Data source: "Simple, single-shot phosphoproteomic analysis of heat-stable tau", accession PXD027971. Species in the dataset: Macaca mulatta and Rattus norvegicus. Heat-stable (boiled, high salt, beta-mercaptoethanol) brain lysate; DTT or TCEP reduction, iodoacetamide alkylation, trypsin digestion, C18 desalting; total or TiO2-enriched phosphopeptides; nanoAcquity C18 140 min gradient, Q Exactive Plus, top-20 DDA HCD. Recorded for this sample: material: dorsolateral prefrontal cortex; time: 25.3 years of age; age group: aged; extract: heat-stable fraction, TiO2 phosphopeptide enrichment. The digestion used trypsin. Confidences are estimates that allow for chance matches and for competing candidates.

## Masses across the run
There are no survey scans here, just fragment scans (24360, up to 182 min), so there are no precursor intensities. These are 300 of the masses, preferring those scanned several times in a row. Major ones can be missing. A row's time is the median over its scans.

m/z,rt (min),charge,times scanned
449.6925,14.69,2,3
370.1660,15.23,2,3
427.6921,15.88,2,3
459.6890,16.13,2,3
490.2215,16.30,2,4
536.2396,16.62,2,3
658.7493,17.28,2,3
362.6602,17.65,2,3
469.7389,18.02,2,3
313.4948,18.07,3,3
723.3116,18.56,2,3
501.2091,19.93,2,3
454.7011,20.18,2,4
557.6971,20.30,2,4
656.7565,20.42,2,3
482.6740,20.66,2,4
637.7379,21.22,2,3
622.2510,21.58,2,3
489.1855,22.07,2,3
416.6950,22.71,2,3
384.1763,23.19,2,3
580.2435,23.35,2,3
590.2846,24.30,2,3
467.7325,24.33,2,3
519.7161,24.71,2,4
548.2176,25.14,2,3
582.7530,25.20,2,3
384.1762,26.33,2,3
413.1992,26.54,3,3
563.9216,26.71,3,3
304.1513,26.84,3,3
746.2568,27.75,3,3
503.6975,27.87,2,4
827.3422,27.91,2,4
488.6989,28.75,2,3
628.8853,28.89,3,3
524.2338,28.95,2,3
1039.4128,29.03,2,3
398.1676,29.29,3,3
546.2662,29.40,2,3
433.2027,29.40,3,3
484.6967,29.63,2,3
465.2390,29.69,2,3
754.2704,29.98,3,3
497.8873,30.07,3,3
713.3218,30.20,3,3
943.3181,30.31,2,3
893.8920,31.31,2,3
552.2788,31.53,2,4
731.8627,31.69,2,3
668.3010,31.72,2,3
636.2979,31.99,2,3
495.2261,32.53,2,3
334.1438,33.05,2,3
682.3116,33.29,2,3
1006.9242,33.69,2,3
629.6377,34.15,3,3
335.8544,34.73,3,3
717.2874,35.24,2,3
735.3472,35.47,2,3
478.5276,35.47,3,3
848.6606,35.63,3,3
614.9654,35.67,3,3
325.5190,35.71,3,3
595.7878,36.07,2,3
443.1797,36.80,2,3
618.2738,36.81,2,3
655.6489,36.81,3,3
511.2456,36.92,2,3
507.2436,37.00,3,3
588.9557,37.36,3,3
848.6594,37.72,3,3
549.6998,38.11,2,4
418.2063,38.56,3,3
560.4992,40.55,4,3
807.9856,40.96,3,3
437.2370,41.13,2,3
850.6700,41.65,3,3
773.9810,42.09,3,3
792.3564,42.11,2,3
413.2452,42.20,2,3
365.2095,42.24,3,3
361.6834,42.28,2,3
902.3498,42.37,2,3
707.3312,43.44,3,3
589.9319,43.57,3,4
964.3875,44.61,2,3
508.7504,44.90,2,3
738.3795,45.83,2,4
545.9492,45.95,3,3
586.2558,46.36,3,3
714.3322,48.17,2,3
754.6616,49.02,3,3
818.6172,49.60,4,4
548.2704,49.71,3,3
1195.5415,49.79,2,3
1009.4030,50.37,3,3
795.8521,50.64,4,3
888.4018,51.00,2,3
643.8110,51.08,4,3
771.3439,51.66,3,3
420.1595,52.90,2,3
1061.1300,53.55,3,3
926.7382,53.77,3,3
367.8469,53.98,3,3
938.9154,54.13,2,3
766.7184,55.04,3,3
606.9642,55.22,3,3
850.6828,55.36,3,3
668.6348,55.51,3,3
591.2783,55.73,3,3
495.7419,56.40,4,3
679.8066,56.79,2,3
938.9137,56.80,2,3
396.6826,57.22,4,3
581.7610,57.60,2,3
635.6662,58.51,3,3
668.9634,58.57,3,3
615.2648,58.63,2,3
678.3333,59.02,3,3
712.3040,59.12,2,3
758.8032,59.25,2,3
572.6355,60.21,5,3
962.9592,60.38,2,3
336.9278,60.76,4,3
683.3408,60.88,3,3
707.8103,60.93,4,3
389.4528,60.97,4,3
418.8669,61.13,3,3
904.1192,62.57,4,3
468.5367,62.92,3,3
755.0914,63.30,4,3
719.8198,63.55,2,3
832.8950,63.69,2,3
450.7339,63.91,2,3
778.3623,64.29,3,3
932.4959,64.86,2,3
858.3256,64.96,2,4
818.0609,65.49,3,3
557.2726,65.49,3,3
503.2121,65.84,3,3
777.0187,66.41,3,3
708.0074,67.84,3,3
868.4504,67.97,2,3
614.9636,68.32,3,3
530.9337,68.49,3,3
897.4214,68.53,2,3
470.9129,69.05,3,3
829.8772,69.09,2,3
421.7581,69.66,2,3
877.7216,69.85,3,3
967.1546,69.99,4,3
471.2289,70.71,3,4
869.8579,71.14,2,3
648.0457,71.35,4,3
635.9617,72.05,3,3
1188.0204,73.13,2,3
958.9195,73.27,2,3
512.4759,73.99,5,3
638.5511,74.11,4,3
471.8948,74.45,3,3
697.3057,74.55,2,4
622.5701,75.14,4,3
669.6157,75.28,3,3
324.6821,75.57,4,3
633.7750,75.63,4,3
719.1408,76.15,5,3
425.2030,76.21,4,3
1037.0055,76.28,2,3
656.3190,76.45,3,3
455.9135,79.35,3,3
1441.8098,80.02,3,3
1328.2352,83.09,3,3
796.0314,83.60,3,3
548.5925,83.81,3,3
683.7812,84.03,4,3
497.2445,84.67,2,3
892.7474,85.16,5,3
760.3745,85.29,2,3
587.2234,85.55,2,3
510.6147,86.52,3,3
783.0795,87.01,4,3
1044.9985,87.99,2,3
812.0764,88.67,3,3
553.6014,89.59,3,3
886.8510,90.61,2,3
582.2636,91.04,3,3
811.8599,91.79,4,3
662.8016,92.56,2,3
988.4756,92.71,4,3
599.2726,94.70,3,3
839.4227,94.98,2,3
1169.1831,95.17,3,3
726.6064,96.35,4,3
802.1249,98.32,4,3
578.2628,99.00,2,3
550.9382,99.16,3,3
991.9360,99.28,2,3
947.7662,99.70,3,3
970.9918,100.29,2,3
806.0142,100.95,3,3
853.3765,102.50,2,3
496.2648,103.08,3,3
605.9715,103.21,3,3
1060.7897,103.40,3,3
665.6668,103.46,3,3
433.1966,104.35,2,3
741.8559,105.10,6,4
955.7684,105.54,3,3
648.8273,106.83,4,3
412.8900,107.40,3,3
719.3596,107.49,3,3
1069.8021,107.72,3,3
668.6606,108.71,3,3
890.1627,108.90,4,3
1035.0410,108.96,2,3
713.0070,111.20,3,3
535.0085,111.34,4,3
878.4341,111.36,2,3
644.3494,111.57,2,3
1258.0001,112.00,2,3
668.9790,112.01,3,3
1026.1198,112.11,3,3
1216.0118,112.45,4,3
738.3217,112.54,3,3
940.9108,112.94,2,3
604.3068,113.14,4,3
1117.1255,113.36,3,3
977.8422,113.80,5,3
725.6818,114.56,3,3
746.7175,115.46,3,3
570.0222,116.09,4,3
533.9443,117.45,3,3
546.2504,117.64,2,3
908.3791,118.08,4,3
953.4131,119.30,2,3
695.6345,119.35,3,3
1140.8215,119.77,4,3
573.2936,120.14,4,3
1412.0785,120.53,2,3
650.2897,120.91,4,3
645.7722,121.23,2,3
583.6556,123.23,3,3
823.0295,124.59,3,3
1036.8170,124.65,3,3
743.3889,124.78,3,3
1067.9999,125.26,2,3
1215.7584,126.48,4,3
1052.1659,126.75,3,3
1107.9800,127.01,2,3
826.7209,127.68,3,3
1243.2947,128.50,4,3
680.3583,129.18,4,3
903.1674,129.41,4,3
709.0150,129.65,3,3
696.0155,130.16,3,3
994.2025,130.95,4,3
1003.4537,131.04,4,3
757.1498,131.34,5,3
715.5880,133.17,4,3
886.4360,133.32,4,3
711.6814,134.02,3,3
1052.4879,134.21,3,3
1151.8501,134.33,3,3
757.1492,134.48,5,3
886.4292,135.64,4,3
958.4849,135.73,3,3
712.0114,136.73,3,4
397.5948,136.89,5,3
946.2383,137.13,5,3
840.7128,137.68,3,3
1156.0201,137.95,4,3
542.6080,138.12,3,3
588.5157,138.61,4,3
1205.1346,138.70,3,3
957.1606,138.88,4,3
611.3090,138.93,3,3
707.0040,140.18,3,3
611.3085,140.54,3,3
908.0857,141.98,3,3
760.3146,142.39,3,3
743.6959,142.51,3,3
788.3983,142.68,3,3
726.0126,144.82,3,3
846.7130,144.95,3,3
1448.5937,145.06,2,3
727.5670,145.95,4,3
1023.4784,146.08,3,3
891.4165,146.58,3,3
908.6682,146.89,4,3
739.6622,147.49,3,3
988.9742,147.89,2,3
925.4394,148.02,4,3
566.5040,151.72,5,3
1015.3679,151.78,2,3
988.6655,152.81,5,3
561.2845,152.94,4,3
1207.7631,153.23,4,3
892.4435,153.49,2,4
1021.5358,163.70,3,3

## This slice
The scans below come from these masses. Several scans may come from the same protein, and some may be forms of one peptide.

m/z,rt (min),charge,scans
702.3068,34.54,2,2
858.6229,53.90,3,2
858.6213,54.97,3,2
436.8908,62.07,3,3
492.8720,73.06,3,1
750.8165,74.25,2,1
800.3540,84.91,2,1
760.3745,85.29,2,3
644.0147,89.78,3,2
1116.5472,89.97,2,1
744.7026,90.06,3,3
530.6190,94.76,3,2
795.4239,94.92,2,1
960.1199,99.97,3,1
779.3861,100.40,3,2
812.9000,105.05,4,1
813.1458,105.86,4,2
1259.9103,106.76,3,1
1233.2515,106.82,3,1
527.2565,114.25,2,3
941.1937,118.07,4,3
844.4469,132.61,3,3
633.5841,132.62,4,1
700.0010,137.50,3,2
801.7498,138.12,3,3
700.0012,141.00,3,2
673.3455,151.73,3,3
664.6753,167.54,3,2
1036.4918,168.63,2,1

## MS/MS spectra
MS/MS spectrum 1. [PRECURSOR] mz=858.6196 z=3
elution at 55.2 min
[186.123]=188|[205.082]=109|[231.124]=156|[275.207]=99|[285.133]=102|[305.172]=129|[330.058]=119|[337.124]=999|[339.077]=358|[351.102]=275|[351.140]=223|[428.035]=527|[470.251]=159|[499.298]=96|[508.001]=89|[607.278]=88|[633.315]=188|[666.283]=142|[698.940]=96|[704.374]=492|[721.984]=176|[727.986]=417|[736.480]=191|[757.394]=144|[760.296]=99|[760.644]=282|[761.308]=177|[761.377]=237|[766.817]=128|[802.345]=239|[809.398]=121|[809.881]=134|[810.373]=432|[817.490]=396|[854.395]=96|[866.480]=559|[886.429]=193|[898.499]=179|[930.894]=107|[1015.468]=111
Candidate peptides: {"GKHFYS[Phospho]S[Phospho]S[Phospho]ES[Phospho]EEEEESHKK": "probable"}
Ion assignments: 186.123 is b2; 275.207 is y2; 305.172 is b3-H2O; 470.251 is b4; 499.298 is y4; 607.278 is y10-H3PO4++; 633.315 is b5; 757.394 is y6; 886.429 is y7; 1015.468 is y8

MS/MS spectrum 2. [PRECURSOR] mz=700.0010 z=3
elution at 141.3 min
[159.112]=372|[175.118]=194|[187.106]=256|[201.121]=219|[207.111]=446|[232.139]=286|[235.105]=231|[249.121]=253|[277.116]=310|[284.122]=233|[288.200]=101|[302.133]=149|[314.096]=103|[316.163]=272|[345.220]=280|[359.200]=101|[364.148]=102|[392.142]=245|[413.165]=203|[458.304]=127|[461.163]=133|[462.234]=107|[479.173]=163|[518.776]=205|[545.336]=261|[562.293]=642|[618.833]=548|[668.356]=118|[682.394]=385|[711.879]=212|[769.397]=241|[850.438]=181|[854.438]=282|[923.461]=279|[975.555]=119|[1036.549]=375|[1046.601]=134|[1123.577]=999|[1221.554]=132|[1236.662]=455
Candidate peptides: {"VSFEDSVISLS[Phospho]GDHSIIGR": "confident"}
Ion assignments: 159.112 is a2; 175.118 is y1; 187.106 is b2; 201.121 is internal IS; 207.111 is internal SF-CO; 232.139 is y2; 235.105 is internal SF; 249.121 is internal FE-CO; 277.116 is internal FE; 284.122 is internal DSV-H2O; 302.133 is internal DSV; 316.163 is b3-H2O; 345.220 is y3; 364.148 is internal SFE; 392.142 is internal FED; 458.304 is y4; 462.234 is y9-H3PO4++; 479.173 is internal SFED; 518.776 is y10-H3PO4++; 545.336 is y5; 562.293 is y11-H3PO4++; 618.833 is y12-H3PO4++; 682.394 is y6; 711.879 is y14-H3PO4++; 769.397 is y15-H3PO4++; 854.438 is y8; 923.461 is y9-H3PO4; 1036.549 is y10-H3PO4; 1123.577 is y11-H3PO4; 1221.554 is y11; 1236.662 is y12-H3PO4

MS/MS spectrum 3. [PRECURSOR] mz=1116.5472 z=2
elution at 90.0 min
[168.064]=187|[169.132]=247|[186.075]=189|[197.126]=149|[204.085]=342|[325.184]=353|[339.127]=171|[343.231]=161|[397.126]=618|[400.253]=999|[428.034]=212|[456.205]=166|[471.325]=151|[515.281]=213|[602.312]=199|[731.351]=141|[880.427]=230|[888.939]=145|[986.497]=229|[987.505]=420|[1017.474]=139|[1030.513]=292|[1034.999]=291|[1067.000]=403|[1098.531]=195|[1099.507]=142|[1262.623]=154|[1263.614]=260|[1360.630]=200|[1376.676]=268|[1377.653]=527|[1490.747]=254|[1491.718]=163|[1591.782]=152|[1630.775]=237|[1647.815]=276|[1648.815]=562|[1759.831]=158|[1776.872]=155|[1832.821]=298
Candidate peptides: {"GDSPVQGTINFEQKESN[Deamidated]GPVK": "confident"}
Ion assignments: 169.132 is internal PV-CO; 197.126 is internal PV; 325.184 is internal PVQ; 339.127 is b4-H2O; 343.231 is y3; 400.253 is y4; 456.205 is b5; 515.281 is y5; 602.312 is y6; 731.351 is y7; 880.427 is y16-NH3++; 888.939 is y16++; 987.505 is y9; 1030.513 is y19++; 1098.531 is b11-H2O; 1099.507 is b11-NH3; 1263.614 is y11; 1360.630 is y12-NH3; 1377.653 is y12; 1490.747 is y13; 1591.782 is y14; 1630.775 is b15; 1648.815 is y15; 1759.831 is y16-NH3; 1776.872 is y16; 1832.821 is b17

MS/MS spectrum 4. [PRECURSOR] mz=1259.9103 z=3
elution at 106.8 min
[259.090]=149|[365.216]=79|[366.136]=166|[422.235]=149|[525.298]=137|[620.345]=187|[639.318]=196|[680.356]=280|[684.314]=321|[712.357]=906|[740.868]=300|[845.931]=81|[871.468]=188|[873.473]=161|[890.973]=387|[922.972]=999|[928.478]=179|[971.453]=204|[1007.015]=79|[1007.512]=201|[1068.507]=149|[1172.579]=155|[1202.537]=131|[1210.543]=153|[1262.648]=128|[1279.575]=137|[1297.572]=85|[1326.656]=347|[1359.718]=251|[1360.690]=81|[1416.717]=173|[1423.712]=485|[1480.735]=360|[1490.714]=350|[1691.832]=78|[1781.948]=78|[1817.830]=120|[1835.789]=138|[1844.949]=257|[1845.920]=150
Candidate peptides: {"EKVVS[Phospho]PPAT[Phospho]PDNPADSPAPGPLGPPGPM[Oxidation]GPPGPPGPPR": "likely", "EKVVS[Phospho]PPATPDNPADS[Phospho]PAPGPLGPPGPM[Oxidation]GPPGPPGPPR": "unlikely"}
The peaks do not settle the modification site.
Ion assignments (top candidate): 365.216 is internal PGPL; 422.235 is internal PGPLG; 525.298 is b5-H3PO4; 620.345 is y6; 680.356 is y15-CH4SO++; 712.357 is y15++; 740.868 is y16++; 845.931 is y18++; 871.468 is y9; 890.973 is y20-CH4SO++; 922.972 is y20++; 928.478 is y10; 971.453 is b9-H3PO4; 1007.015 is y22++; 1068.507 is b10-H3PO4; 1172.579 is y12; 1262.648 is y14-CH4SO; 1297.572 is b12-H3PO4; 1326.656 is y14; 1359.718 is y15-CH4SO; 1423.712 is y15; 1480.735 is y16; 1835.789 is b18-H3PO4; 1844.949 is y20

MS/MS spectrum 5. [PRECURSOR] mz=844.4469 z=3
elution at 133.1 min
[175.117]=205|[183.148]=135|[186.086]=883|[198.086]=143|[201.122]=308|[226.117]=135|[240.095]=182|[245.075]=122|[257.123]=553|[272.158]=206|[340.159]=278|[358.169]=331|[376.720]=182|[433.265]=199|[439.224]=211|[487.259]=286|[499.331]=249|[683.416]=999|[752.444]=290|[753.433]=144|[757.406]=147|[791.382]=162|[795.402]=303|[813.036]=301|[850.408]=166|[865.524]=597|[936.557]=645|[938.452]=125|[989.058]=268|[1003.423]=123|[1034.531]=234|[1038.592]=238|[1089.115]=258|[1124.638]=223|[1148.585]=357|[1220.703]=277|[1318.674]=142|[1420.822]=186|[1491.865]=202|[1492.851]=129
Candidate peptides: {"NAATVDELKASIGNIALS[Phospho]PSPVRK": "probable"}
Ion assignments: 186.086 is b2; 201.122 is internal TV; 240.095 is b3-NH3; 245.075 is internal DE; 257.123 is b3; 272.158 is internal ATV; 340.159 is b4-H2O; 358.169 is b4; 376.720 is y7-H3PO4++; 433.265 is y8-H3PO4++; 439.224 is b5-H2O; 499.331 is y4; 683.416 is y6; 850.408 is y7; 865.524 is y8-H3PO4; 936.557 is y9-H3PO4; 989.058 is y19-H3PO4++; 1034.531 is y9; 1038.592 is y20-H3PO4++; 1089.115 is y21-H3PO4++; 1220.703 is y12-H3PO4; 1318.674 is y12; 1420.822 is y14-H3PO4; 1491.865 is y15-H3PO4

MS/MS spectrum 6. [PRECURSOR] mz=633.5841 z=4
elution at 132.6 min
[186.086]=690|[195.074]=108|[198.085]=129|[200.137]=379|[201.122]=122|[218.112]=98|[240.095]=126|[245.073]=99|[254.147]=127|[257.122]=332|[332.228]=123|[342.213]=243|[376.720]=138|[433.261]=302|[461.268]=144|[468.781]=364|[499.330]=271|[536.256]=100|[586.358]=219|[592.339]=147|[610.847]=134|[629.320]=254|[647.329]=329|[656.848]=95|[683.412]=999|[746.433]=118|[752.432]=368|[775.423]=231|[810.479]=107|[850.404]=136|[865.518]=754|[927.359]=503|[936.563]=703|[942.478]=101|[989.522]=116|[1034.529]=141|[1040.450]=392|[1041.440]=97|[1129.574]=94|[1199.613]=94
Same neutral mass as scan 5, at another charge. Recurring here: scan 5's b2, b3, y4, y6, y7 and y9.
Candidate peptides: {"NAATVDELKASIGNIALS[Phospho]PSPVRK": "probable"}
Ion assignments: 186.086 is b2; 200.137 is internal KA; 201.122 is internal TV; 240.095 is b3-NH3; 245.073 is internal DE; 257.122 is b3; 342.213 is y6++; 376.720 is y7-H3PO4++; 433.261 is y8-H3PO4++; 468.781 is y9-H3PO4++; 499.330 is y4; 586.358 is y5; 610.847 is y12-H3PO4++; 629.320 is prec-NH3++++; 683.412 is y6; 746.433 is y15-H3PO4++; 752.432 is y7-H3PO4; 810.479 is y16-H3PO4++; 850.404 is y7; 865.518 is y8-H3PO4; 942.478 is b9; 1034.529 is y9; 1129.574 is y21-NH3++

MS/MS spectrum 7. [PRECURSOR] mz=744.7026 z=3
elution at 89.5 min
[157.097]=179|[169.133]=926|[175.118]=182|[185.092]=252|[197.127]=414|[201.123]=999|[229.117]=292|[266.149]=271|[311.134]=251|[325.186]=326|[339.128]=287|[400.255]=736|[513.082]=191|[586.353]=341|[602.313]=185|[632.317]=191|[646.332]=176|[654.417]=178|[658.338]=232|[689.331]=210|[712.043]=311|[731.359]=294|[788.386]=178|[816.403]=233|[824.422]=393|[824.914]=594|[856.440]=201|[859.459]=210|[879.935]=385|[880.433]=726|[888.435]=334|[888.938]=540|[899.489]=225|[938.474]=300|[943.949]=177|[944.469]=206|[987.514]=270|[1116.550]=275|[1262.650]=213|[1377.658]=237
Same neutral mass as scan 3, at another charge and at about the same time. Recurring here: scan 3's y4, y6, y7, y9, y12 and y16++.
Candidate peptides: {"GDSPVQGTINFEQKESN[Deamidated]GPVK": "confident"}
Ion assignments: 157.097 is internal SP-CO; 169.133 is internal PV-CO; 185.092 is internal SP; 197.127 is internal PV; 325.186 is internal PVQ; 339.128 is b4-H2O; 400.255 is y4; 602.313 is y6; 632.317 is y11++; 658.338 is y18+++; 689.331 is y12++; 731.359 is y7; 816.403 is y15-NH3++; 824.914 is y15++; 859.459 is y8; 879.935 is y16-H2O++; 880.433 is y16-NH3++; 888.938 is y16++; 938.474 is y17++; 987.514 is y9; 1116.550 is b11; 1377.658 is y12

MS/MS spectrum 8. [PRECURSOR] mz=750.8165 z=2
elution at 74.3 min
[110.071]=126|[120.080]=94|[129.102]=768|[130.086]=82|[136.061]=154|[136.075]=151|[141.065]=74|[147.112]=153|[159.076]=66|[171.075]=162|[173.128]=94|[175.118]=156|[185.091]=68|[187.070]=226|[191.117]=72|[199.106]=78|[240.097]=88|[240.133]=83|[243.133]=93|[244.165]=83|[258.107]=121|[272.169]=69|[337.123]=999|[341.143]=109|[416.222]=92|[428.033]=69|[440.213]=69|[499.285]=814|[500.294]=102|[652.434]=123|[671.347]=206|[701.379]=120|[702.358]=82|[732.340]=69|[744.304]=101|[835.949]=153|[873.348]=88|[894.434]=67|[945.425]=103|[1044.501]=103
Candidate peptides: {"GEATVS[Phospho]FDDPPSAK": "probable"}
Ion assignments: 120.080 is imm. F; 129.102 is y1-H2O; 130.086 is y1-NH3; 147.112 is y1; 159.076 is a2; 187.070 is b2; 240.097 is b3-H2O; 258.107 is b3; 341.143 is b4-H2O; 440.213 is b5-H2O; 499.285 is y5; 945.425 is y9-H3PO4; 1044.501 is y10-H3PO4

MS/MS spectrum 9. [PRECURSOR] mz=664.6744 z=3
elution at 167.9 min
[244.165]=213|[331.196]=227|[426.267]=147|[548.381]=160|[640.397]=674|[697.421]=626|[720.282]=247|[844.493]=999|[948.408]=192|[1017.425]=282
Candidate peptides: {"LPS[Phospho]INDLDSIFGPVLSPK": "likely", "LPSINDLDS[Phospho]IFGPVLSPK": "unlikely"}
The peaks do not settle the modification site.
Ion assignments (top candidate): 244.165 is y2; 331.196 is y3; 426.267 is y4-H2O; 640.397 is y6; 697.421 is y7; 720.282 is b6; 844.493 is y8; 948.408 is b8; 1017.425 is b9-H2O

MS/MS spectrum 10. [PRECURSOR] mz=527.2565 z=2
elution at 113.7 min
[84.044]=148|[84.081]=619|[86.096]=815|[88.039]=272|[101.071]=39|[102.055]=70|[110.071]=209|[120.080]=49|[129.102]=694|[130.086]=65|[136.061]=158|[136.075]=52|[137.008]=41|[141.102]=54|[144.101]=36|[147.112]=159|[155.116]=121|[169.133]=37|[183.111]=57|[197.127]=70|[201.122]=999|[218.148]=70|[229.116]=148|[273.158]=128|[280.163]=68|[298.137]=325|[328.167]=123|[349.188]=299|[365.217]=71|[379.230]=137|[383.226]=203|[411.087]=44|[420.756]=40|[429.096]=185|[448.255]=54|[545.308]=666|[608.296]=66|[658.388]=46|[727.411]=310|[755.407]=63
Candidate peptides: {"DLS[Phospho]LPVMAK": "confident"}
Ion assignments: 84.081 is imm. K-NH3; 86.096 is imm. L/I; 88.039 is a1; 129.102 is y1-H2O; 130.086 is y1-NH3; 147.112 is y1; 169.133 is internal PV-CO; 197.127 is internal PV; 201.122 is a2; 218.148 is y2; 229.116 is b2; 273.158 is y5++; 298.137 is b3-H3PO4; 328.167 is internal PVM; 349.188 is y3; 448.255 is y4; 545.308 is y5; 658.388 is y6; 727.411 is y7-H3PO4

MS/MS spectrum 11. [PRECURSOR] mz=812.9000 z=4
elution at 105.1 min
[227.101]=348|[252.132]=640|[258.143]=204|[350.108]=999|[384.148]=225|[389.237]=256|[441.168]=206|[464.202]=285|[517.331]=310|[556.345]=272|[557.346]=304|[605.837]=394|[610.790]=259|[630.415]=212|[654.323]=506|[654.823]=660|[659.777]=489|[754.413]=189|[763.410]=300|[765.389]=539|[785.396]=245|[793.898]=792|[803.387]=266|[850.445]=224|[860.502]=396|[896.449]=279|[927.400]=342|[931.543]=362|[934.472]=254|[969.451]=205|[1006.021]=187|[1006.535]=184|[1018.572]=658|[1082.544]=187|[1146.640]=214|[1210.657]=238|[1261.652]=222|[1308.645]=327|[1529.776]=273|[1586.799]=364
Candidate peptides: {"NVPAT[Phospho]PPRTGS[Phospho]PLTIGPGNDQSATEIKIEK": "likely", "NVPATPPRT[Phospho]GS[Phospho]PLTIGPGNDQSATEIKIEK": "unlikely", "NVPAT[Phospho]PPRT[Phospho]GSPLTIGPGNDQSATEIKIEK": "unlikely"}
The peaks do not settle the modification site.
Ion assignments (top candidate): 258.143 is y2-H2O; 350.108 is internal PAT[Phospho]; 384.148 is internal PGND; 389.237 is y3; 517.331 is y4; 630.415 is y5; 765.389 is y14++; 785.396 is y15-NH3++; 793.898 is y15++; 850.445 is y16++; 860.502 is y7; 931.543 is y8; 1006.021 is y19++; 1018.572 is y9; 1146.640 is y10; 1261.652 is y11; 1529.776 is y14; 1586.799 is y15

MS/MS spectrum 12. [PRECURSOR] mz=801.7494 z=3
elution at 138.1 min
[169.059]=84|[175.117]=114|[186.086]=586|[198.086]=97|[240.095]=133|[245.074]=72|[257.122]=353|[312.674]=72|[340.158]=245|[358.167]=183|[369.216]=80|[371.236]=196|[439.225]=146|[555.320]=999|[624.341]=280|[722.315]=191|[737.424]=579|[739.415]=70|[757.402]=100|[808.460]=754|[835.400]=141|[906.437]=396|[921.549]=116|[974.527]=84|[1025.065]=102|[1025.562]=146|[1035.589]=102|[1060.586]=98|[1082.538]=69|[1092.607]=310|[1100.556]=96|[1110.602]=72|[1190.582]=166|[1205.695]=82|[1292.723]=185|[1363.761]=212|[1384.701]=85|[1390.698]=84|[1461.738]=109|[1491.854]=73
Relative to scan 6, this peptide measures about 128.08 Da lighter. The peaks in common include scan 6's b2 and b3. Moved by the same mass: scan 6's y6 to 555.320 (y5 here), y7 to 722.315 (y6 here), y9 to 906.437 (y8 here).
Candidate peptides: {"NAATVDELKASIGNIALS[Phospho]PSPVR": "confident"}
Ion assignments: 169.059 is b2-NH3; 175.117 is y1; 186.086 is b2; 240.095 is b3-NH3; 245.074 is internal DE; 257.122 is b3; 312.674 is y6-H3PO4++; 340.158 is b4-H2O; 358.167 is b4; 369.216 is y7-H3PO4++; 371.236 is y3; 439.225 is b5-H2O; 555.320 is y5; 624.341 is y6-H3PO4; 722.315 is y6; 737.424 is y7-H3PO4; 808.460 is y8-H3PO4; 835.400 is y7; 906.437 is y8; 921.549 is y9-H3PO4; 1025.065 is y20-H3PO4++; 1025.562 is y20-H3PO4++ 13C; 1035.589 is y10-H3PO4; 1060.586 is y21-H3PO4++; 1082.538 is b11-H2O; 1092.607 is y11-H3PO4; 1100.556 is b11; 1190.582 is y11; 1205.695 is y12-H3PO4; 1292.723 is y13-H3PO4; 1363.761 is y14-H3PO4; 1384.701 is b14; 1390.698 is y13; 1461.738 is y14; 1491.854 is y15-H3PO4

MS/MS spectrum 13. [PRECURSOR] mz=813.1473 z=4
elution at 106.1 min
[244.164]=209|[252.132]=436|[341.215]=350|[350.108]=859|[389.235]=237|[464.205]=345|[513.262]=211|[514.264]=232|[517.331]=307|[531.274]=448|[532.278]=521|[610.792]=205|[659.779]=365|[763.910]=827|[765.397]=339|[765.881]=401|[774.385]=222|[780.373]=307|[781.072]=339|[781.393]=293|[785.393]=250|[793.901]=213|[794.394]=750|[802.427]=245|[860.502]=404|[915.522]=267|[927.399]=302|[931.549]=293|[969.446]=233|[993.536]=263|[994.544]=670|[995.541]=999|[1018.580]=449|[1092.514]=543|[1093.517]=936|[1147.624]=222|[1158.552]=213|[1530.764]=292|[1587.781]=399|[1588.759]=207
Candidate peptides: {"NVPAT[Phospho]PPRTGS[Phospho]PLTIGPGNDQSATEIKIEK at M+1": "unlikely", "NVPAT[Phospho]PPRTGSPLT[Phospho]IGPGNDQ[Deamidated]SATEIKIEK": "unlikely", "NVPAT[Phospho]PPRTGSPLT[Phospho]IGPGN[Deamidated]DQSATEIKIEK": "unlikely"}
Ion assignments (top candidate): 389.235 is y3; 517.331 is y4; 765.397 is y14++; 785.393 is y15-NH3++; 793.901 is y15++; 860.502 is y7; 931.549 is y8; 1018.580 is y9

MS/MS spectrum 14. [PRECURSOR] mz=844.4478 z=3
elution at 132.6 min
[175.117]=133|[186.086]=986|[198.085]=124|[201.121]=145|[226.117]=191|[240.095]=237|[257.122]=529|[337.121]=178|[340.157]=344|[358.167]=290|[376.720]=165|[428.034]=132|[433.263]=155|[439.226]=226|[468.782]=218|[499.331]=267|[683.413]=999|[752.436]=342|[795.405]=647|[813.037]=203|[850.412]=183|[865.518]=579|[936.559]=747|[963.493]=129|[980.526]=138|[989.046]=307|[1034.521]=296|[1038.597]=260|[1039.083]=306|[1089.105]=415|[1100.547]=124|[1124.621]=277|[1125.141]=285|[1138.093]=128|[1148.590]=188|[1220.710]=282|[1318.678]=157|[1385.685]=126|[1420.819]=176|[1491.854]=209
The same precursor as scan 5. Recurring here: scan 5's b2, b3, b4, y4, y6, y7, y9 and y12.
Candidate peptides: {"NAATVDELKASIGNIALS[Phospho]PSPVRK": "probable"}
Ion assignments: 186.086 is b2; 201.121 is internal TV; 240.095 is b3-NH3; 257.122 is b3; 340.157 is b4-H2O; 358.167 is b4; 376.720 is y7-H3PO4++; 433.263 is y8-H3PO4++; 439.226 is b5-H2O; 468.782 is y9-H3PO4++; 499.331 is y4; 683.413 is y6; 752.436 is y7-H3PO4; 850.412 is y7; 865.518 is y8-H3PO4; 936.559 is y9-H3PO4; 963.493 is y8; 980.526 is y18++; 989.046 is y19-H3PO4++; 1034.521 is y9; 1089.105 is y21-H3PO4++; 1100.547 is b11; 1124.621 is y22-H3PO4++; 1138.093 is y21++; 1318.678 is y12; 1420.819 is y14-H3PO4; 1491.854 is y15-H3PO4

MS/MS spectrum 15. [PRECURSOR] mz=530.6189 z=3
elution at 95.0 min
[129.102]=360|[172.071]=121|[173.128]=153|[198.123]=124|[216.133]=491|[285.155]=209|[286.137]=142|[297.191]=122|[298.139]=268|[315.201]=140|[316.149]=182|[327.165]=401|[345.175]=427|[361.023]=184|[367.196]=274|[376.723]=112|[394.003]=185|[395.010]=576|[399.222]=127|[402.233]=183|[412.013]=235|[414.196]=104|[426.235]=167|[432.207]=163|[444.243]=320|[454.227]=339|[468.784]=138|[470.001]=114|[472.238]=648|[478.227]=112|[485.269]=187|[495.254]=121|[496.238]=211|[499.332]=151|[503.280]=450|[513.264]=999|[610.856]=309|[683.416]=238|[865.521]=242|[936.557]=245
Candidate peptides: {"ASIGNIALS[Phospho]PSPVRK": "probable"}
Ion assignments: 129.102 is y1-H2O; 376.723 is y7-H3PO4++; 468.784 is y9-H3PO4++; 499.332 is y4; 610.856 is y12-H3PO4++; 683.416 is y6; 865.521 is y8-H3PO4; 936.557 is y9-H3PO4

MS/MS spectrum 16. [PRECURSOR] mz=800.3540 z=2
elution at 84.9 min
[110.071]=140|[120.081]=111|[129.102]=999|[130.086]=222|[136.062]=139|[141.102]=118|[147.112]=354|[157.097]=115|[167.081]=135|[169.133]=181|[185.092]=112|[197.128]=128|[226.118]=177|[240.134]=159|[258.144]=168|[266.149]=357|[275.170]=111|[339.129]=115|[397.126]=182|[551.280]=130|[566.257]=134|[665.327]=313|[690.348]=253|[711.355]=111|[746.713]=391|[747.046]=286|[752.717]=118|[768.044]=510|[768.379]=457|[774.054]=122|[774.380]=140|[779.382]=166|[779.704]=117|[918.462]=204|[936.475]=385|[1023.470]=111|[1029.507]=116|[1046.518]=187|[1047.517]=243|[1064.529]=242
Candidate peptides: {"GDS[Phospho]PVQGTINFEQK": "confident"}
Ion assignments: 120.081 is imm. F; 129.102 is y1-H2O; 130.086 is y1-NH3; 147.112 is y1; 258.144 is y2-NH3; 275.170 is y2; 339.129 is b4-H3PO4; 551.280 is y4; 566.257 is b6-H3PO4; 665.327 is y5; 918.462 is y8-H2O; 936.475 is y8; 1046.518 is y9-H2O; 1047.517 is y9-NH3; 1064.529 is y9

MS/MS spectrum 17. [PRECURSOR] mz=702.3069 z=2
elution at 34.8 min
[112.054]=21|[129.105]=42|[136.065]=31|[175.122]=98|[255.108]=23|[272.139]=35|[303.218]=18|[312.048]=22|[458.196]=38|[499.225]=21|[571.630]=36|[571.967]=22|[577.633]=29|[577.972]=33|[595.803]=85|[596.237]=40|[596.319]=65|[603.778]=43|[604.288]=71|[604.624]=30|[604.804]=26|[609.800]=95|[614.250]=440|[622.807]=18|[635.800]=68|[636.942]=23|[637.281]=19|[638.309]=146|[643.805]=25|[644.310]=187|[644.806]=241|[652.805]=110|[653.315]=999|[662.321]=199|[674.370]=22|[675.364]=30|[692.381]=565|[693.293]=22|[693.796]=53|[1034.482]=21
Candidate peptides: {"DRGESS[Phospho]PPHSVR": "likely", "DRGES[Phospho]SPPHSVR": "unlikely"}
The peaks do not settle the modification site.
Ion assignments (top candidate): 175.122 is y1; 255.108 is b2-NH3; 272.139 is b2; 458.196 is b4; 595.803 is y11-H3PO4++; 614.250 is b6-H3PO4; 635.800 is y11-H2O++; 644.806 is y11++; 653.315 is prec-H3PO4++; 674.370 is y6-H2O; 675.364 is y6-NH3; 692.381 is y6; 693.293 is prec-H2O++; 693.796 is prec-NH3++; 1034.482 is y10-H3PO4

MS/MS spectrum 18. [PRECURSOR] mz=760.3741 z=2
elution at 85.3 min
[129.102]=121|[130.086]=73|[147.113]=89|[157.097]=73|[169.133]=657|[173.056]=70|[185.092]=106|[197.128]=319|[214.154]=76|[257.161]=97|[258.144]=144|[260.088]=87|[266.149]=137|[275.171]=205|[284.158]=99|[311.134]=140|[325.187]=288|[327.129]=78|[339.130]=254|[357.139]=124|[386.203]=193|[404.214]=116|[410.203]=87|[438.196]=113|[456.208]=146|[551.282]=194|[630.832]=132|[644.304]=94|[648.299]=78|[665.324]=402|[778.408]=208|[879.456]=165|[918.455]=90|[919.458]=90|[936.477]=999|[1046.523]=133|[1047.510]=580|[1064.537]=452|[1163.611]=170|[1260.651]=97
Relative to scan 16, this peptide measures about 79.96 Da lighter. Recurring here: that scan's y1, y2, y4, y5, y8 and y9.
Candidate peptides: {"GDSPVQGTINFEQK": "confident"}
Ion assignments: 129.102 is y1-H2O; 130.086 is y1-NH3; 147.113 is y1; 157.097 is internal SP-CO; 169.133 is internal PV-CO; 173.056 is b2; 185.092 is internal SP; 197.128 is internal PV; 257.161 is y2-H2O; 258.144 is y2-NH3; 260.088 is b3; 266.149 is internal SPV-H2O; 275.171 is y2; 284.158 is internal SPV; 325.187 is internal PVQ; 339.130 is b4-H2O; 357.139 is b4; 386.203 is y3-H2O; 404.214 is y3; 438.196 is b5-H2O; 456.208 is b5; 551.282 is y4; 630.832 is y11++; 648.299 is y5-NH3; 665.324 is y5; 778.408 is y6; 879.456 is y7; 919.458 is y8-NH3; 936.477 is y8; 1046.523 is y9-H2O; 1047.510 is y9-NH3; 1064.537 is y9; 1163.611 is y10; 1260.651 is y11

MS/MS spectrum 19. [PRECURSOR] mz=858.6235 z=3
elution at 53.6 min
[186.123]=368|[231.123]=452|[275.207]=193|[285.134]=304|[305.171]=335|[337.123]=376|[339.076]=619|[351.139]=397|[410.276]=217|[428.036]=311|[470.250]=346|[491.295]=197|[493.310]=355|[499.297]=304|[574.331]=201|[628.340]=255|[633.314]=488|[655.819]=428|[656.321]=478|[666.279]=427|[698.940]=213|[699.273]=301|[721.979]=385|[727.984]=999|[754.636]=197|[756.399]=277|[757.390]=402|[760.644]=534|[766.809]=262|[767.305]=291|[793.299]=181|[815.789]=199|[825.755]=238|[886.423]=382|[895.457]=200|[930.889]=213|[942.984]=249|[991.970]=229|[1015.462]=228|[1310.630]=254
Same precursor as scan 1, but 2 min earlier. Shared peaks include scan 1's b2, b4, b5, y2, y4, y7 and y8.
Candidate peptides: {"GKHFYS[Phospho]S[Phospho]S[Phospho]ES[Phospho]EEEEESHKK": "probable"}
Ion assignments: 186.123 is b2; 275.207 is y2; 305.171 is b3-H2O; 470.250 is b4; 499.297 is y4; 628.340 is y5; 633.314 is b5; 886.423 is y7; 1015.462 is y8

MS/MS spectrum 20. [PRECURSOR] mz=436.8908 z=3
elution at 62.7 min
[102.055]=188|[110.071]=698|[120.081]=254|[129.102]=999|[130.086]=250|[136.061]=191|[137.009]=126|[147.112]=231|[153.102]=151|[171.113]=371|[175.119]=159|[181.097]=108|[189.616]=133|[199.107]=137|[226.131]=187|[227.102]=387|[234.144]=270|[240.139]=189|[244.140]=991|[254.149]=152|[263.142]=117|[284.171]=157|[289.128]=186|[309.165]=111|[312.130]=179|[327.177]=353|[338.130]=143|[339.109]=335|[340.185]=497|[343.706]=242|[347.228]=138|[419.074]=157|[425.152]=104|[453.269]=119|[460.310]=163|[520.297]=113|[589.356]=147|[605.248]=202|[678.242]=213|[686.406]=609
Candidate peptides: {"RST[Phospho]PTPELISK": "likely", "RS[Phospho]TPTPELISK": "unlikely"}
The peaks do not settle the modification site.
Ion assignments (top candidate): 102.055 is imm. E; 129.102 is y1-H2O; 130.086 is y1-NH3; 147.112 is y1; 226.131 is b2-H2O; 234.144 is y2; 244.140 is b2; 263.142 is b5-H3PO4++; 312.130 is b5++; 327.177 is b3-H3PO4; 340.185 is internal PEL; 343.706 is y6++; 347.228 is y3; 425.152 is b3; 453.269 is internal PELI; 460.310 is y4; 589.356 is y5; 605.248 is b5-H2O; 686.406 is y6

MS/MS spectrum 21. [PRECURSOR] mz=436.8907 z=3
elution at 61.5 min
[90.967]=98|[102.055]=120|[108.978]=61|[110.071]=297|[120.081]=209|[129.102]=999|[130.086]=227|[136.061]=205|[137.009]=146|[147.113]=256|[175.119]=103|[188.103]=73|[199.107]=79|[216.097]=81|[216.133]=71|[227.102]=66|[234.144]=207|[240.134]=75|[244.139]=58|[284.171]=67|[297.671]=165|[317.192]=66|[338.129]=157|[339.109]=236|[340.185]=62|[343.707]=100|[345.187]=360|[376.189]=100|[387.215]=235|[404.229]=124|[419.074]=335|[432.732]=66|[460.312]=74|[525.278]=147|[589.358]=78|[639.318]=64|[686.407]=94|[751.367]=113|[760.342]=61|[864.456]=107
Candidate peptides: {"RSTPT[Phospho]PELISK": "confident"}
Ion assignments: 102.055 is imm. E; 129.102 is y1-H2O; 130.086 is y1-NH3; 147.113 is y1; 216.133 is y2-H2O; 234.144 is y2; 244.139 is b2; 317.192 is a3; 340.185 is internal PEL; 343.707 is y6++; 345.187 is b3; 376.189 is b7-H3PO4++; 404.229 is prec-H3PO4+++; 432.732 is b8-H3PO4++; 460.312 is y4; 525.278 is b5-H3PO4; 589.358 is y5; 686.407 is y6; 751.367 is b7-H3PO4; 864.456 is b8-H3PO4

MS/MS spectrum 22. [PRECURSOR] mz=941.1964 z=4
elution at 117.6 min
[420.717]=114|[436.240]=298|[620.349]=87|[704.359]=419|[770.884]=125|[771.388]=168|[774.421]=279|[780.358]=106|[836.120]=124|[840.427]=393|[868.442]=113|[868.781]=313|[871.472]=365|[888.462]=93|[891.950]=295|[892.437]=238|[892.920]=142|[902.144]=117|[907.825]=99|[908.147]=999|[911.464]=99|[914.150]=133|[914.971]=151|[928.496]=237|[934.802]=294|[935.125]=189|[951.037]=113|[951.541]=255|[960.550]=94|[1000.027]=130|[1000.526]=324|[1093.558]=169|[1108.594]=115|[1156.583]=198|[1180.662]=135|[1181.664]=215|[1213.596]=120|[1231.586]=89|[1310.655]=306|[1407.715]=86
Candidate peptides: {"EKVVS[Phospho]PPAT[Phospho]PDNPADSPAPGPLGPPGPMGPPGPPGPPR": "unlikely", "EKVVS[Phospho]PPATPDNPADS[Phospho]PAPGPLGPPGPMGPPGPPGPPR": "unlikely", "EKVVSPPAT[Phospho]PDNPADS[Phospho]PAPGPLGPPGPMGPPGPPGPPR": "unlikely"}
The peaks do not settle the modification site.
Ion assignments (top candidate): 436.240 is y9++; 620.349 is y6; 704.359 is y15++; 774.421 is y8; 871.472 is y9; 911.464 is y10-NH3; 914.971 is y20++; 928.496 is y10; 1156.583 is y12; 1213.596 is y13; 1310.655 is y14; 1407.715 is y15

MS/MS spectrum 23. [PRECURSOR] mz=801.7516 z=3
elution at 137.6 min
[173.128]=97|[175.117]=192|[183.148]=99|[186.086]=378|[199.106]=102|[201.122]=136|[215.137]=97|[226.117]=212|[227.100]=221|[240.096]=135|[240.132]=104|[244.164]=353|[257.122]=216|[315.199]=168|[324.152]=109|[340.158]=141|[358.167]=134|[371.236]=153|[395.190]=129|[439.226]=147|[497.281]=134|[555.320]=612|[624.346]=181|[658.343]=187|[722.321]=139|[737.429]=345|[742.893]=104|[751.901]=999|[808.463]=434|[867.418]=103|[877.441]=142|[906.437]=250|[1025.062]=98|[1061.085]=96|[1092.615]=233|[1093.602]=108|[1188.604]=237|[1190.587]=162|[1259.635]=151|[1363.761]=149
The same precursor as scan 12. The peaks in common include scan 12's b3, b4, y1, y3, y5, y6, y8 and y11.
Candidate peptides: {"NAATVDELKASIGNIALS[Phospho]PSPVR": "confident"}
Ion assignments: 173.128 is internal TV-CO; 175.117 is y1; 186.086 is b2; 201.122 is internal TV; 240.096 is b3-NH3; 257.122 is b3; 340.158 is b4-H2O; 358.167 is b4; 371.236 is y3; 439.226 is b5-H2O; 555.320 is y5; 624.346 is y6-H3PO4; 722.321 is y6; 737.429 is y7-H3PO4; 808.463 is y8-H3PO4; 906.437 is y8; 1025.062 is y20-H3PO4++; 1092.615 is y11-H3PO4; 1190.587 is y11; 1363.761 is y14-H3PO4

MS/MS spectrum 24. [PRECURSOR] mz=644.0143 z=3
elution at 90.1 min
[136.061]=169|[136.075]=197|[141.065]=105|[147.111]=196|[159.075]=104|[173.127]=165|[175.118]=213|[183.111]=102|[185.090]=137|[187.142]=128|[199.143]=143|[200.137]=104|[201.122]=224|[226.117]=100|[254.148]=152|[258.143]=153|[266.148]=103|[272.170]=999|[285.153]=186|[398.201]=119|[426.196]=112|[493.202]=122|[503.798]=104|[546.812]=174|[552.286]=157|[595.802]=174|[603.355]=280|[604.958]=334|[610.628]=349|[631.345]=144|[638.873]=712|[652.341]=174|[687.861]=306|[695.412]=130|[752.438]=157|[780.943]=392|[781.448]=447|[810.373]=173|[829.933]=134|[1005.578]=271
Candidate peptides: {"ASIGNIALSPSPVRKS[Phospho]PR": "likely", "ASIGNIALSPS[Phospho]PVRKSPR": "unlikely"}
The peaks do not settle the modification site.
Ion assignments (top candidate): 141.065 is b2-H2O; 159.075 is b2; 173.127 is internal SI-CO; 175.118 is y1; 183.111 is internal SI-H2O; 185.090 is internal SP; 201.122 is internal SI; 254.148 is b3-H2O; 258.143 is internal SIG; 272.170 is y2; 285.153 is internal IGN; 426.196 is b5-NH3; 546.812 is y10-H3PO4++; 552.286 is y9++; 595.802 is y10++; 603.355 is y11-H3PO4++; 638.873 is y12-H3PO4++; 652.341 is y11++; 687.861 is y12++; 695.412 is y13-H3PO4++; 752.438 is y14-H3PO4++; 780.943 is b16-H3PO4++; 781.448 is b16-H3PO4++ 13C; 829.933 is b16++

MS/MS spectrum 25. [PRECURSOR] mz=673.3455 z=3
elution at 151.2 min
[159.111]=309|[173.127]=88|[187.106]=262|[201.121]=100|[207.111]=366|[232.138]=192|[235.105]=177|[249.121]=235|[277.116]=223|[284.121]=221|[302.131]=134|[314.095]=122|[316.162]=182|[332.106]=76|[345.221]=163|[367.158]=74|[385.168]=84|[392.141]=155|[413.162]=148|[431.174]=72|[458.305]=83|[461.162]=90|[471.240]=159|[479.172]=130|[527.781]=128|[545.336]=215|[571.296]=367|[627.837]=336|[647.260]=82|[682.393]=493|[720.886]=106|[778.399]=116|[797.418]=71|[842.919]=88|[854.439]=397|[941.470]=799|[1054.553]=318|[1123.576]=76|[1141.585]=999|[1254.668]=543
Compared with scan 2, this peptide measures about 79.97 Da lighter. Shared peaks include that scan's b2, y2, y3, y4, y5, y6 and y8. Moved by the same mass: scan 2's y11 to 1141.585.
Candidate peptides: {"VSFEDSVISLSGDHSIIGR": "confident"}
Ion assignments: 159.111 is a2; 173.127 is internal IS-CO; 187.106 is b2; 201.121 is internal IS; 207.111 is internal SF-CO; 232.138 is y2; 235.105 is internal SF; 249.121 is internal FE-CO; 277.116 is internal FE; 284.121 is internal DSV-H2O; 302.131 is internal DSV; 314.095 is internal EDS-H2O; 316.162 is b3-H2O; 332.106 is internal EDS; 345.221 is y3; 392.141 is internal FED; 431.174 is internal EDSV; 458.305 is y4; 471.240 is y9++; 479.172 is internal SFED; 527.781 is y10++; 545.336 is y5; 571.296 is y11++; 627.837 is y12++; 647.260 is b6-H2O; 682.393 is y6; 720.886 is y14++; 778.399 is y15++; 797.418 is y7; 842.919 is y16++; 854.439 is y8; 941.470 is y9; 1054.553 is y10; 1123.576 is y11-H2O; 1141.585 is y11; 1254.668 is y12

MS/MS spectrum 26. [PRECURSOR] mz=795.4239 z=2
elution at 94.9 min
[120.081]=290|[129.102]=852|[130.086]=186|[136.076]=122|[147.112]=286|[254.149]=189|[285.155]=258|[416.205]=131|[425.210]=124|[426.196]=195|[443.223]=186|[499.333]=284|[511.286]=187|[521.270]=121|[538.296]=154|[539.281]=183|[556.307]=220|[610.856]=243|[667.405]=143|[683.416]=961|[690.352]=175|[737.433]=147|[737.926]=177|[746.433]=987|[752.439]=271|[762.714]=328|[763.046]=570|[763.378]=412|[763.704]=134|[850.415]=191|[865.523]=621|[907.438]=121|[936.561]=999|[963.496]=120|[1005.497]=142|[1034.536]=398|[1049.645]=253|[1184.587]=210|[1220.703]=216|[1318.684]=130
Against scan 6, the neutral mass is about 941.47 Da lighter. Shared peaks include scan 6's y4, y6, y7 and y9.
Candidate peptides: {"ASIGNIALS[Phospho]PSPVRK": "probable", "ASIGNIALSPS[Phospho]PVRK": "unlikely"}
The peaks do not settle the modification site.
Ion assignments (top candidate): 129.102 is y1-H2O; 130.086 is y1-NH3; 147.112 is y1; 254.149 is b3-H2O; 285.155 is internal IGN; 425.210 is b5-H2O; 426.196 is b5-NH3; 443.223 is b5; 499.333 is y4; 538.296 is b6-H2O; 539.281 is b6-NH3; 556.307 is b6; 610.856 is y12-H3PO4++; 667.405 is y13-H3PO4++; 683.416 is y6; 746.433 is prec-H3PO4++; 752.439 is y7-H3PO4; 850.415 is y7; 865.523 is y8-H3PO4; 936.561 is y9-H3PO4; 963.496 is y8; 1034.536 is y9; 1049.645 is y10-H3PO4; 1220.703 is y12-H3PO4; 1318.684 is y12

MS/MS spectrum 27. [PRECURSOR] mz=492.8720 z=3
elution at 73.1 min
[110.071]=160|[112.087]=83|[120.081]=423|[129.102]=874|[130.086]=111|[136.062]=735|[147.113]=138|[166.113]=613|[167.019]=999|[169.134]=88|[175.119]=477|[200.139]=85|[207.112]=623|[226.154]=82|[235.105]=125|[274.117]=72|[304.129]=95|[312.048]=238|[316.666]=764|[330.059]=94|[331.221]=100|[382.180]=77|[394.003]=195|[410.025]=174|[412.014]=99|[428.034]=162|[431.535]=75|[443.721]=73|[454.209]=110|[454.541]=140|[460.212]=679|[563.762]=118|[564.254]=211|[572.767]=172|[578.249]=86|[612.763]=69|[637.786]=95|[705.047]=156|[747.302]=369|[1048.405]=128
Candidate peptides: {"SFS[Phospho]GDRDWDRR": "confident"}
Ion assignments: 112.087 is imm. R-NH3; 120.081 is imm. F; 166.113 is y2++; 175.119 is y1; 207.112 is a2; 235.105 is b2; 304.129 is b3-H3PO4; 316.666 is y4++; 331.221 is y2; 443.721 is y6-NH3++; 460.212 is prec-H3PO4+++; 572.767 is y9-H3PO4++; 747.302 is b7-H3PO4; 1048.405 is b9-H3PO4

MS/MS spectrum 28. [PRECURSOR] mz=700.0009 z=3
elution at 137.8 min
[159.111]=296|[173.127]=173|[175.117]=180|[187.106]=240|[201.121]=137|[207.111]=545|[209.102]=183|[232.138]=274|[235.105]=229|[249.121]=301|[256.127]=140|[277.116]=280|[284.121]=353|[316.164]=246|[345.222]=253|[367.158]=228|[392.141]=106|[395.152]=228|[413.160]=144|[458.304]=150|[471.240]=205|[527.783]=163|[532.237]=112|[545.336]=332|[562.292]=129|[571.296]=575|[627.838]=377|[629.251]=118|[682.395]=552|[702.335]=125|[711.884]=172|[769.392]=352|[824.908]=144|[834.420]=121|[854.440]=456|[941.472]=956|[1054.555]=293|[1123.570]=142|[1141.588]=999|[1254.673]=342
Same precursor as scan 2, but 3 min earlier. A modification may sit on another residue here, which would move the fragments between the two sites. Shared peaks include scan 2's b2, y1, y2, y3, y4, y5, y6 and y8.
Candidate peptides: {"VSFEDS[Phospho]VISLSGDHSIIGR": "confident"}
Ion assignments: 159.111 is a2; 173.127 is internal IS-CO; 175.117 is y1; 187.106 is b2; 201.121 is internal IS; 207.111 is internal SF-CO; 232.138 is y2; 235.105 is internal SF; 249.121 is internal FE-CO; 277.116 is internal FE; 316.164 is b3-H2O; 345.222 is y3; 392.141 is internal FED; 458.304 is y4; 471.240 is y9++; 527.783 is y10++; 545.336 is y5; 562.292 is y11-H2O++; 571.296 is y11++; 627.838 is y12++; 682.395 is y6; 711.884 is y14-H3PO4++; 769.392 is y15-H3PO4++; 854.440 is y8; 941.472 is y9; 1054.555 is y10; 1123.570 is y11-H2O; 1141.588 is y11; 1254.673 is y12

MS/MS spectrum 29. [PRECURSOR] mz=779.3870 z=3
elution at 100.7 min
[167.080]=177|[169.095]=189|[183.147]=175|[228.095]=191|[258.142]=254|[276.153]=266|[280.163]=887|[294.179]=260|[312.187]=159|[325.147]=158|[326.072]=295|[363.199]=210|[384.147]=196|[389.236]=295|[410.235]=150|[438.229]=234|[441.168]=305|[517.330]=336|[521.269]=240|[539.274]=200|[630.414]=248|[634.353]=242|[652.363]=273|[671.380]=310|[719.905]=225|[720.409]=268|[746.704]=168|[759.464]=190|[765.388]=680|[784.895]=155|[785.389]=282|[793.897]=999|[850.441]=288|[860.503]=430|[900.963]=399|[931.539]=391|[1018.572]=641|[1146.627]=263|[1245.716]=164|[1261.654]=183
Candidate peptides: {"TGS[Phospho]PLTIGPGNDQSATEIKIEK": "probable", "T[Phospho]GSPLTIGPGNDQSATEIKIEK": "unlikely"}
The peaks do not settle the modification site.
Ion assignments (top candidate): 228.095 is b3-H3PO4; 258.142 is y2-H2O; 276.153 is y2; 294.179 is internal PLT-H2O; 312.187 is internal PLT; 325.147 is b4-H3PO4; 326.072 is b3; 384.147 is internal PGND; 389.236 is y3; 438.229 is b5-H3PO4; 517.330 is y4; 539.274 is b6-H3PO4; 630.414 is y5; 652.363 is b7-H3PO4; 765.388 is y14++; 784.895 is y15-H2O++; 785.389 is y15-NH3++; 793.897 is y15++; 850.441 is y16++; 860.503 is y7; 900.963 is y17++; 931.539 is y8; 1018.572 is y9; 1146.627 is y10; 1261.654 is y11

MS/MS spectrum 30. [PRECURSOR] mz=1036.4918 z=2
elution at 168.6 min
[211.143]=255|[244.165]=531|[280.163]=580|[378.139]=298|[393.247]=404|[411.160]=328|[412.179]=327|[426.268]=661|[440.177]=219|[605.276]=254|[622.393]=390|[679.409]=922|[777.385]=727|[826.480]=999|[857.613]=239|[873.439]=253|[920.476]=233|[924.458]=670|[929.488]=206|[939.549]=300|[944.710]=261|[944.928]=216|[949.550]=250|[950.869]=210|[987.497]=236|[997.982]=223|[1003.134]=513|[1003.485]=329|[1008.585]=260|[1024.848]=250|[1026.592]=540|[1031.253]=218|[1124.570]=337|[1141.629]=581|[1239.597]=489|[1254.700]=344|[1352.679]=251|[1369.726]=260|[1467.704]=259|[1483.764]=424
Candidate peptides: {"LPS[Phospho]INDLDSIFGPVLS[Phospho]PK": "confident"}
Ion assignments: 211.143 is b2; 244.165 is y2; 280.163 is b3-H3PO4; 378.139 is b3; 393.247 is b4-H3PO4; 411.160 is y3; 426.268 is y4-H3PO4; 622.393 is y6-H3PO4; 679.409 is y7-H3PO4; 777.385 is y7; 826.480 is y8-H3PO4; 924.458 is y8; 987.497 is prec-H3PO4++; 1026.592 is y10-H3PO4; 1124.570 is y10; 1141.629 is y11-H3PO4; 1239.597 is y11; 1254.700 is y12-H3PO4; 1352.679 is y12; 1369.726 is y13-H3PO4; 1467.704 is y13; 1483.764 is y14-H3PO4

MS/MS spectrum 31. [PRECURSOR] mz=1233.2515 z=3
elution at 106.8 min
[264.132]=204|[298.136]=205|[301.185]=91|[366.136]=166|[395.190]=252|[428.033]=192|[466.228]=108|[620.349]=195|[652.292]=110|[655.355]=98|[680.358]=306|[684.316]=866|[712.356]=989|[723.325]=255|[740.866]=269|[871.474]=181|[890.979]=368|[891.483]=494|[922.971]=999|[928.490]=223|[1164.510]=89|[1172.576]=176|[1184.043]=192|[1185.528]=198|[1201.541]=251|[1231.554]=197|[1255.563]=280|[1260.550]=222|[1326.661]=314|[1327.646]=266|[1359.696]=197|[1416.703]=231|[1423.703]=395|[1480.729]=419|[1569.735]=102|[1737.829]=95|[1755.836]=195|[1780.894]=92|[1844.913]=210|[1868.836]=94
Candidate peptides: {"EKVVS[Phospho]PPATPDNPADSPAPGPLGPPGPM[Oxidation]GPPGPPGPPR": "likely", "EKVVSPPAT[Phospho]PDNPADSPAPGPLGPPGPM[Oxidation]GPPGPPGPPR": "unlikely"}
The peaks do not settle the modification site.
Ion assignments (top candidate): 620.349 is y6; 680.358 is y15-CH4SO++; 712.356 is y15++; 740.866 is y16++; 871.474 is y9; 891.483 is b9-H3PO4; 922.971 is y20++; 928.490 is y10; 1172.576 is y12; 1201.541 is b11; 1326.661 is y14; 1423.703 is y15; 1480.729 is y16; 1755.836 is b18-H3PO4; 1844.913 is y20

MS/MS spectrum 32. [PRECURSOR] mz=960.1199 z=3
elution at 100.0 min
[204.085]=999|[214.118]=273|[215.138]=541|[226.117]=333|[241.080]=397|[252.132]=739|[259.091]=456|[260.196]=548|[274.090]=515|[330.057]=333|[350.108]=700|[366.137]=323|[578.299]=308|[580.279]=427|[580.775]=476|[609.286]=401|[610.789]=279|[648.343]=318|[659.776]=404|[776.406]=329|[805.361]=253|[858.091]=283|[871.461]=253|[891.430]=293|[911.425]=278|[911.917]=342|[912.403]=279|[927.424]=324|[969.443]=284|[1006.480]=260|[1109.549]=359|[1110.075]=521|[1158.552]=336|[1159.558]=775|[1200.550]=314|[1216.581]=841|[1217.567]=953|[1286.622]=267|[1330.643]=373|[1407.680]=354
Candidate peptides: {"NVPAT[Phospho]PPRTGS[Phospho]PLTIGPGNDQSATEIK": "likely"}
Ion assignments: 214.118 is b2; 260.196 is y2; 350.108 is internal PAT[Phospho]; 580.279 is y11++; 580.775 is y11++ 13C; 648.343 is y6; 659.776 is b12-NH3++; 776.406 is y7; 891.430 is y8; 1109.549 is y22-H3PO4++; 1158.552 is y22++; 1159.558 is y11; 1216.581 is y12

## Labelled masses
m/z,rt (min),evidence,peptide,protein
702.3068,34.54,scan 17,DRGESS[Phospho]PPHSVR (site uncertain),PEG3
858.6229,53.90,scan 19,GKHFYS[Phospho]S[Phospho]S[Phospho]ES[Phospho]EEEEESHKK,SGIP1
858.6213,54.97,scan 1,GKHFYS[Phospho]S[Phospho]S[Phospho]ES[Phospho]EEEEESHKK,SGIP1
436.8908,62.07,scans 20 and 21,RSTPT[Phospho]PELISK,SGIP1
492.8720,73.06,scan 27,SFS[Phospho]GDRDWDRR,PEG3
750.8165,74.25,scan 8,GEATVS[Phospho]FDDPPSAK,TRIM72
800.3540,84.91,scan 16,GDS[Phospho]PVQGTINFEQK,SOD1
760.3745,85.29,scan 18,GDSPVQGTINFEQK,SOD1
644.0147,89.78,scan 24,ASIGNIALSPSPVRKS[Phospho]PR (site uncertain),SGIP1
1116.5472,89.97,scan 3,GDSPVQGTINFEQKESN[Deamidated]GPVK,SOD1
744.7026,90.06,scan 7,GDSPVQGTINFEQKESN[Deamidated]GPVK,SOD1
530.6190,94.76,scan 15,ASIGNIALS[Phospho]PSPVRK,SGIP1
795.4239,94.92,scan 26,ASIGNIALS[Phospho]PSPVRK (site uncertain),SGIP1
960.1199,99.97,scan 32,NVPAT[Phospho]PPRTGS[Phospho]PLTIGPGNDQSATEIK (uncertain),"SGIP1, if the peptide is right"
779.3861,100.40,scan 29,TGS[Phospho]PLTIGPGNDQSATEIKIEK (site uncertain),SGIP1
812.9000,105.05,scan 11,NVPAT[Phospho]PPRTGS[Phospho]PLTIGPGNDQSATEIKIEK (site uncertain),SGIP1
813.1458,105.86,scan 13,NVPAT[Phospho]PPRTGS[Phospho]PLTIGPGNDQSATEIKIEK at M+1 (only a guess),"SGIP1, if the peptide is right"
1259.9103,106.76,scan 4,EKVVS[Phospho]PPAT[Phospho]PDNPADSPAPGPLGPPGPM[Oxidation]GPPGPPGPPR (site uncertain),SGIP1
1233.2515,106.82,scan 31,EKVVS[Phospho]PPATPDNPADSPAPGPLGPPGPM[Oxidation]GPPGPPGPPR (site uncertain),SGIP1
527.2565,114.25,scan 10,DLS[Phospho]LPVMAK,PEG3
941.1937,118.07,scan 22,EKVVS[Phospho]PPAT[Phospho]PDNPADSPAPGPLGPPGPMGPPGPPGPPR (only a guess),"SGIP1, if the peptide is right"
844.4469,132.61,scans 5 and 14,NAATVDELKASIGNIALS[Phospho]PSPVRK,SGIP1
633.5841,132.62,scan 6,NAATVDELKASIGNIALS[Phospho]PSPVRK,SGIP1
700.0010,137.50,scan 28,VSFEDS[Phospho]VISLSGDHSIIGR,SOD1
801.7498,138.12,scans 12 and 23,NAATVDELKASIGNIALS[Phospho]PSPVR,SGIP1
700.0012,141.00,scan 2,VSFEDSVISLS[Phospho]GDHSIIGR,SOD1
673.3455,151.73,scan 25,VSFEDSVISLSGDHSIIGR,SOD1
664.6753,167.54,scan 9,LPS[Phospho]INDLDSIFGPVLSPK (site uncertain),SGIP1
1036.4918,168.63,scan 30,LPS[Phospho]INDLDSIFGPVLS[Phospho]PK,SGIP1

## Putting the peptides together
- Scans 1, 4, 5, 6, 9, 11, 12, 14, 15, 19, 20, 21, 23, 24, 26, 29, 30 and 31: 10 peptides of SH3-containing GRB2-like protein 3-interacting protein 1 (SGIP1, F7HM60). These scans cover residues 98-116, 132-158, 178-188, 255-302 and 331-368 of its 828 residues. Scans 13, 22 and 32 may belong here too.
- Scans 2, 3, 7, 16, 18, 25 and 28: 3 peptides of Superoxide dismutase [Cu-Zn] (SOD1, Q8HXQ0). These scans cover residues 11-31 and 98-116 of its 154 residues.
- Scans 10, 17 and 27: 3 peptides of Paternally-expressed gene 3 protein (PEG3, A0A5F7ZR15). These scans cover residues 21-43 and 69-77 of its 1465 residues.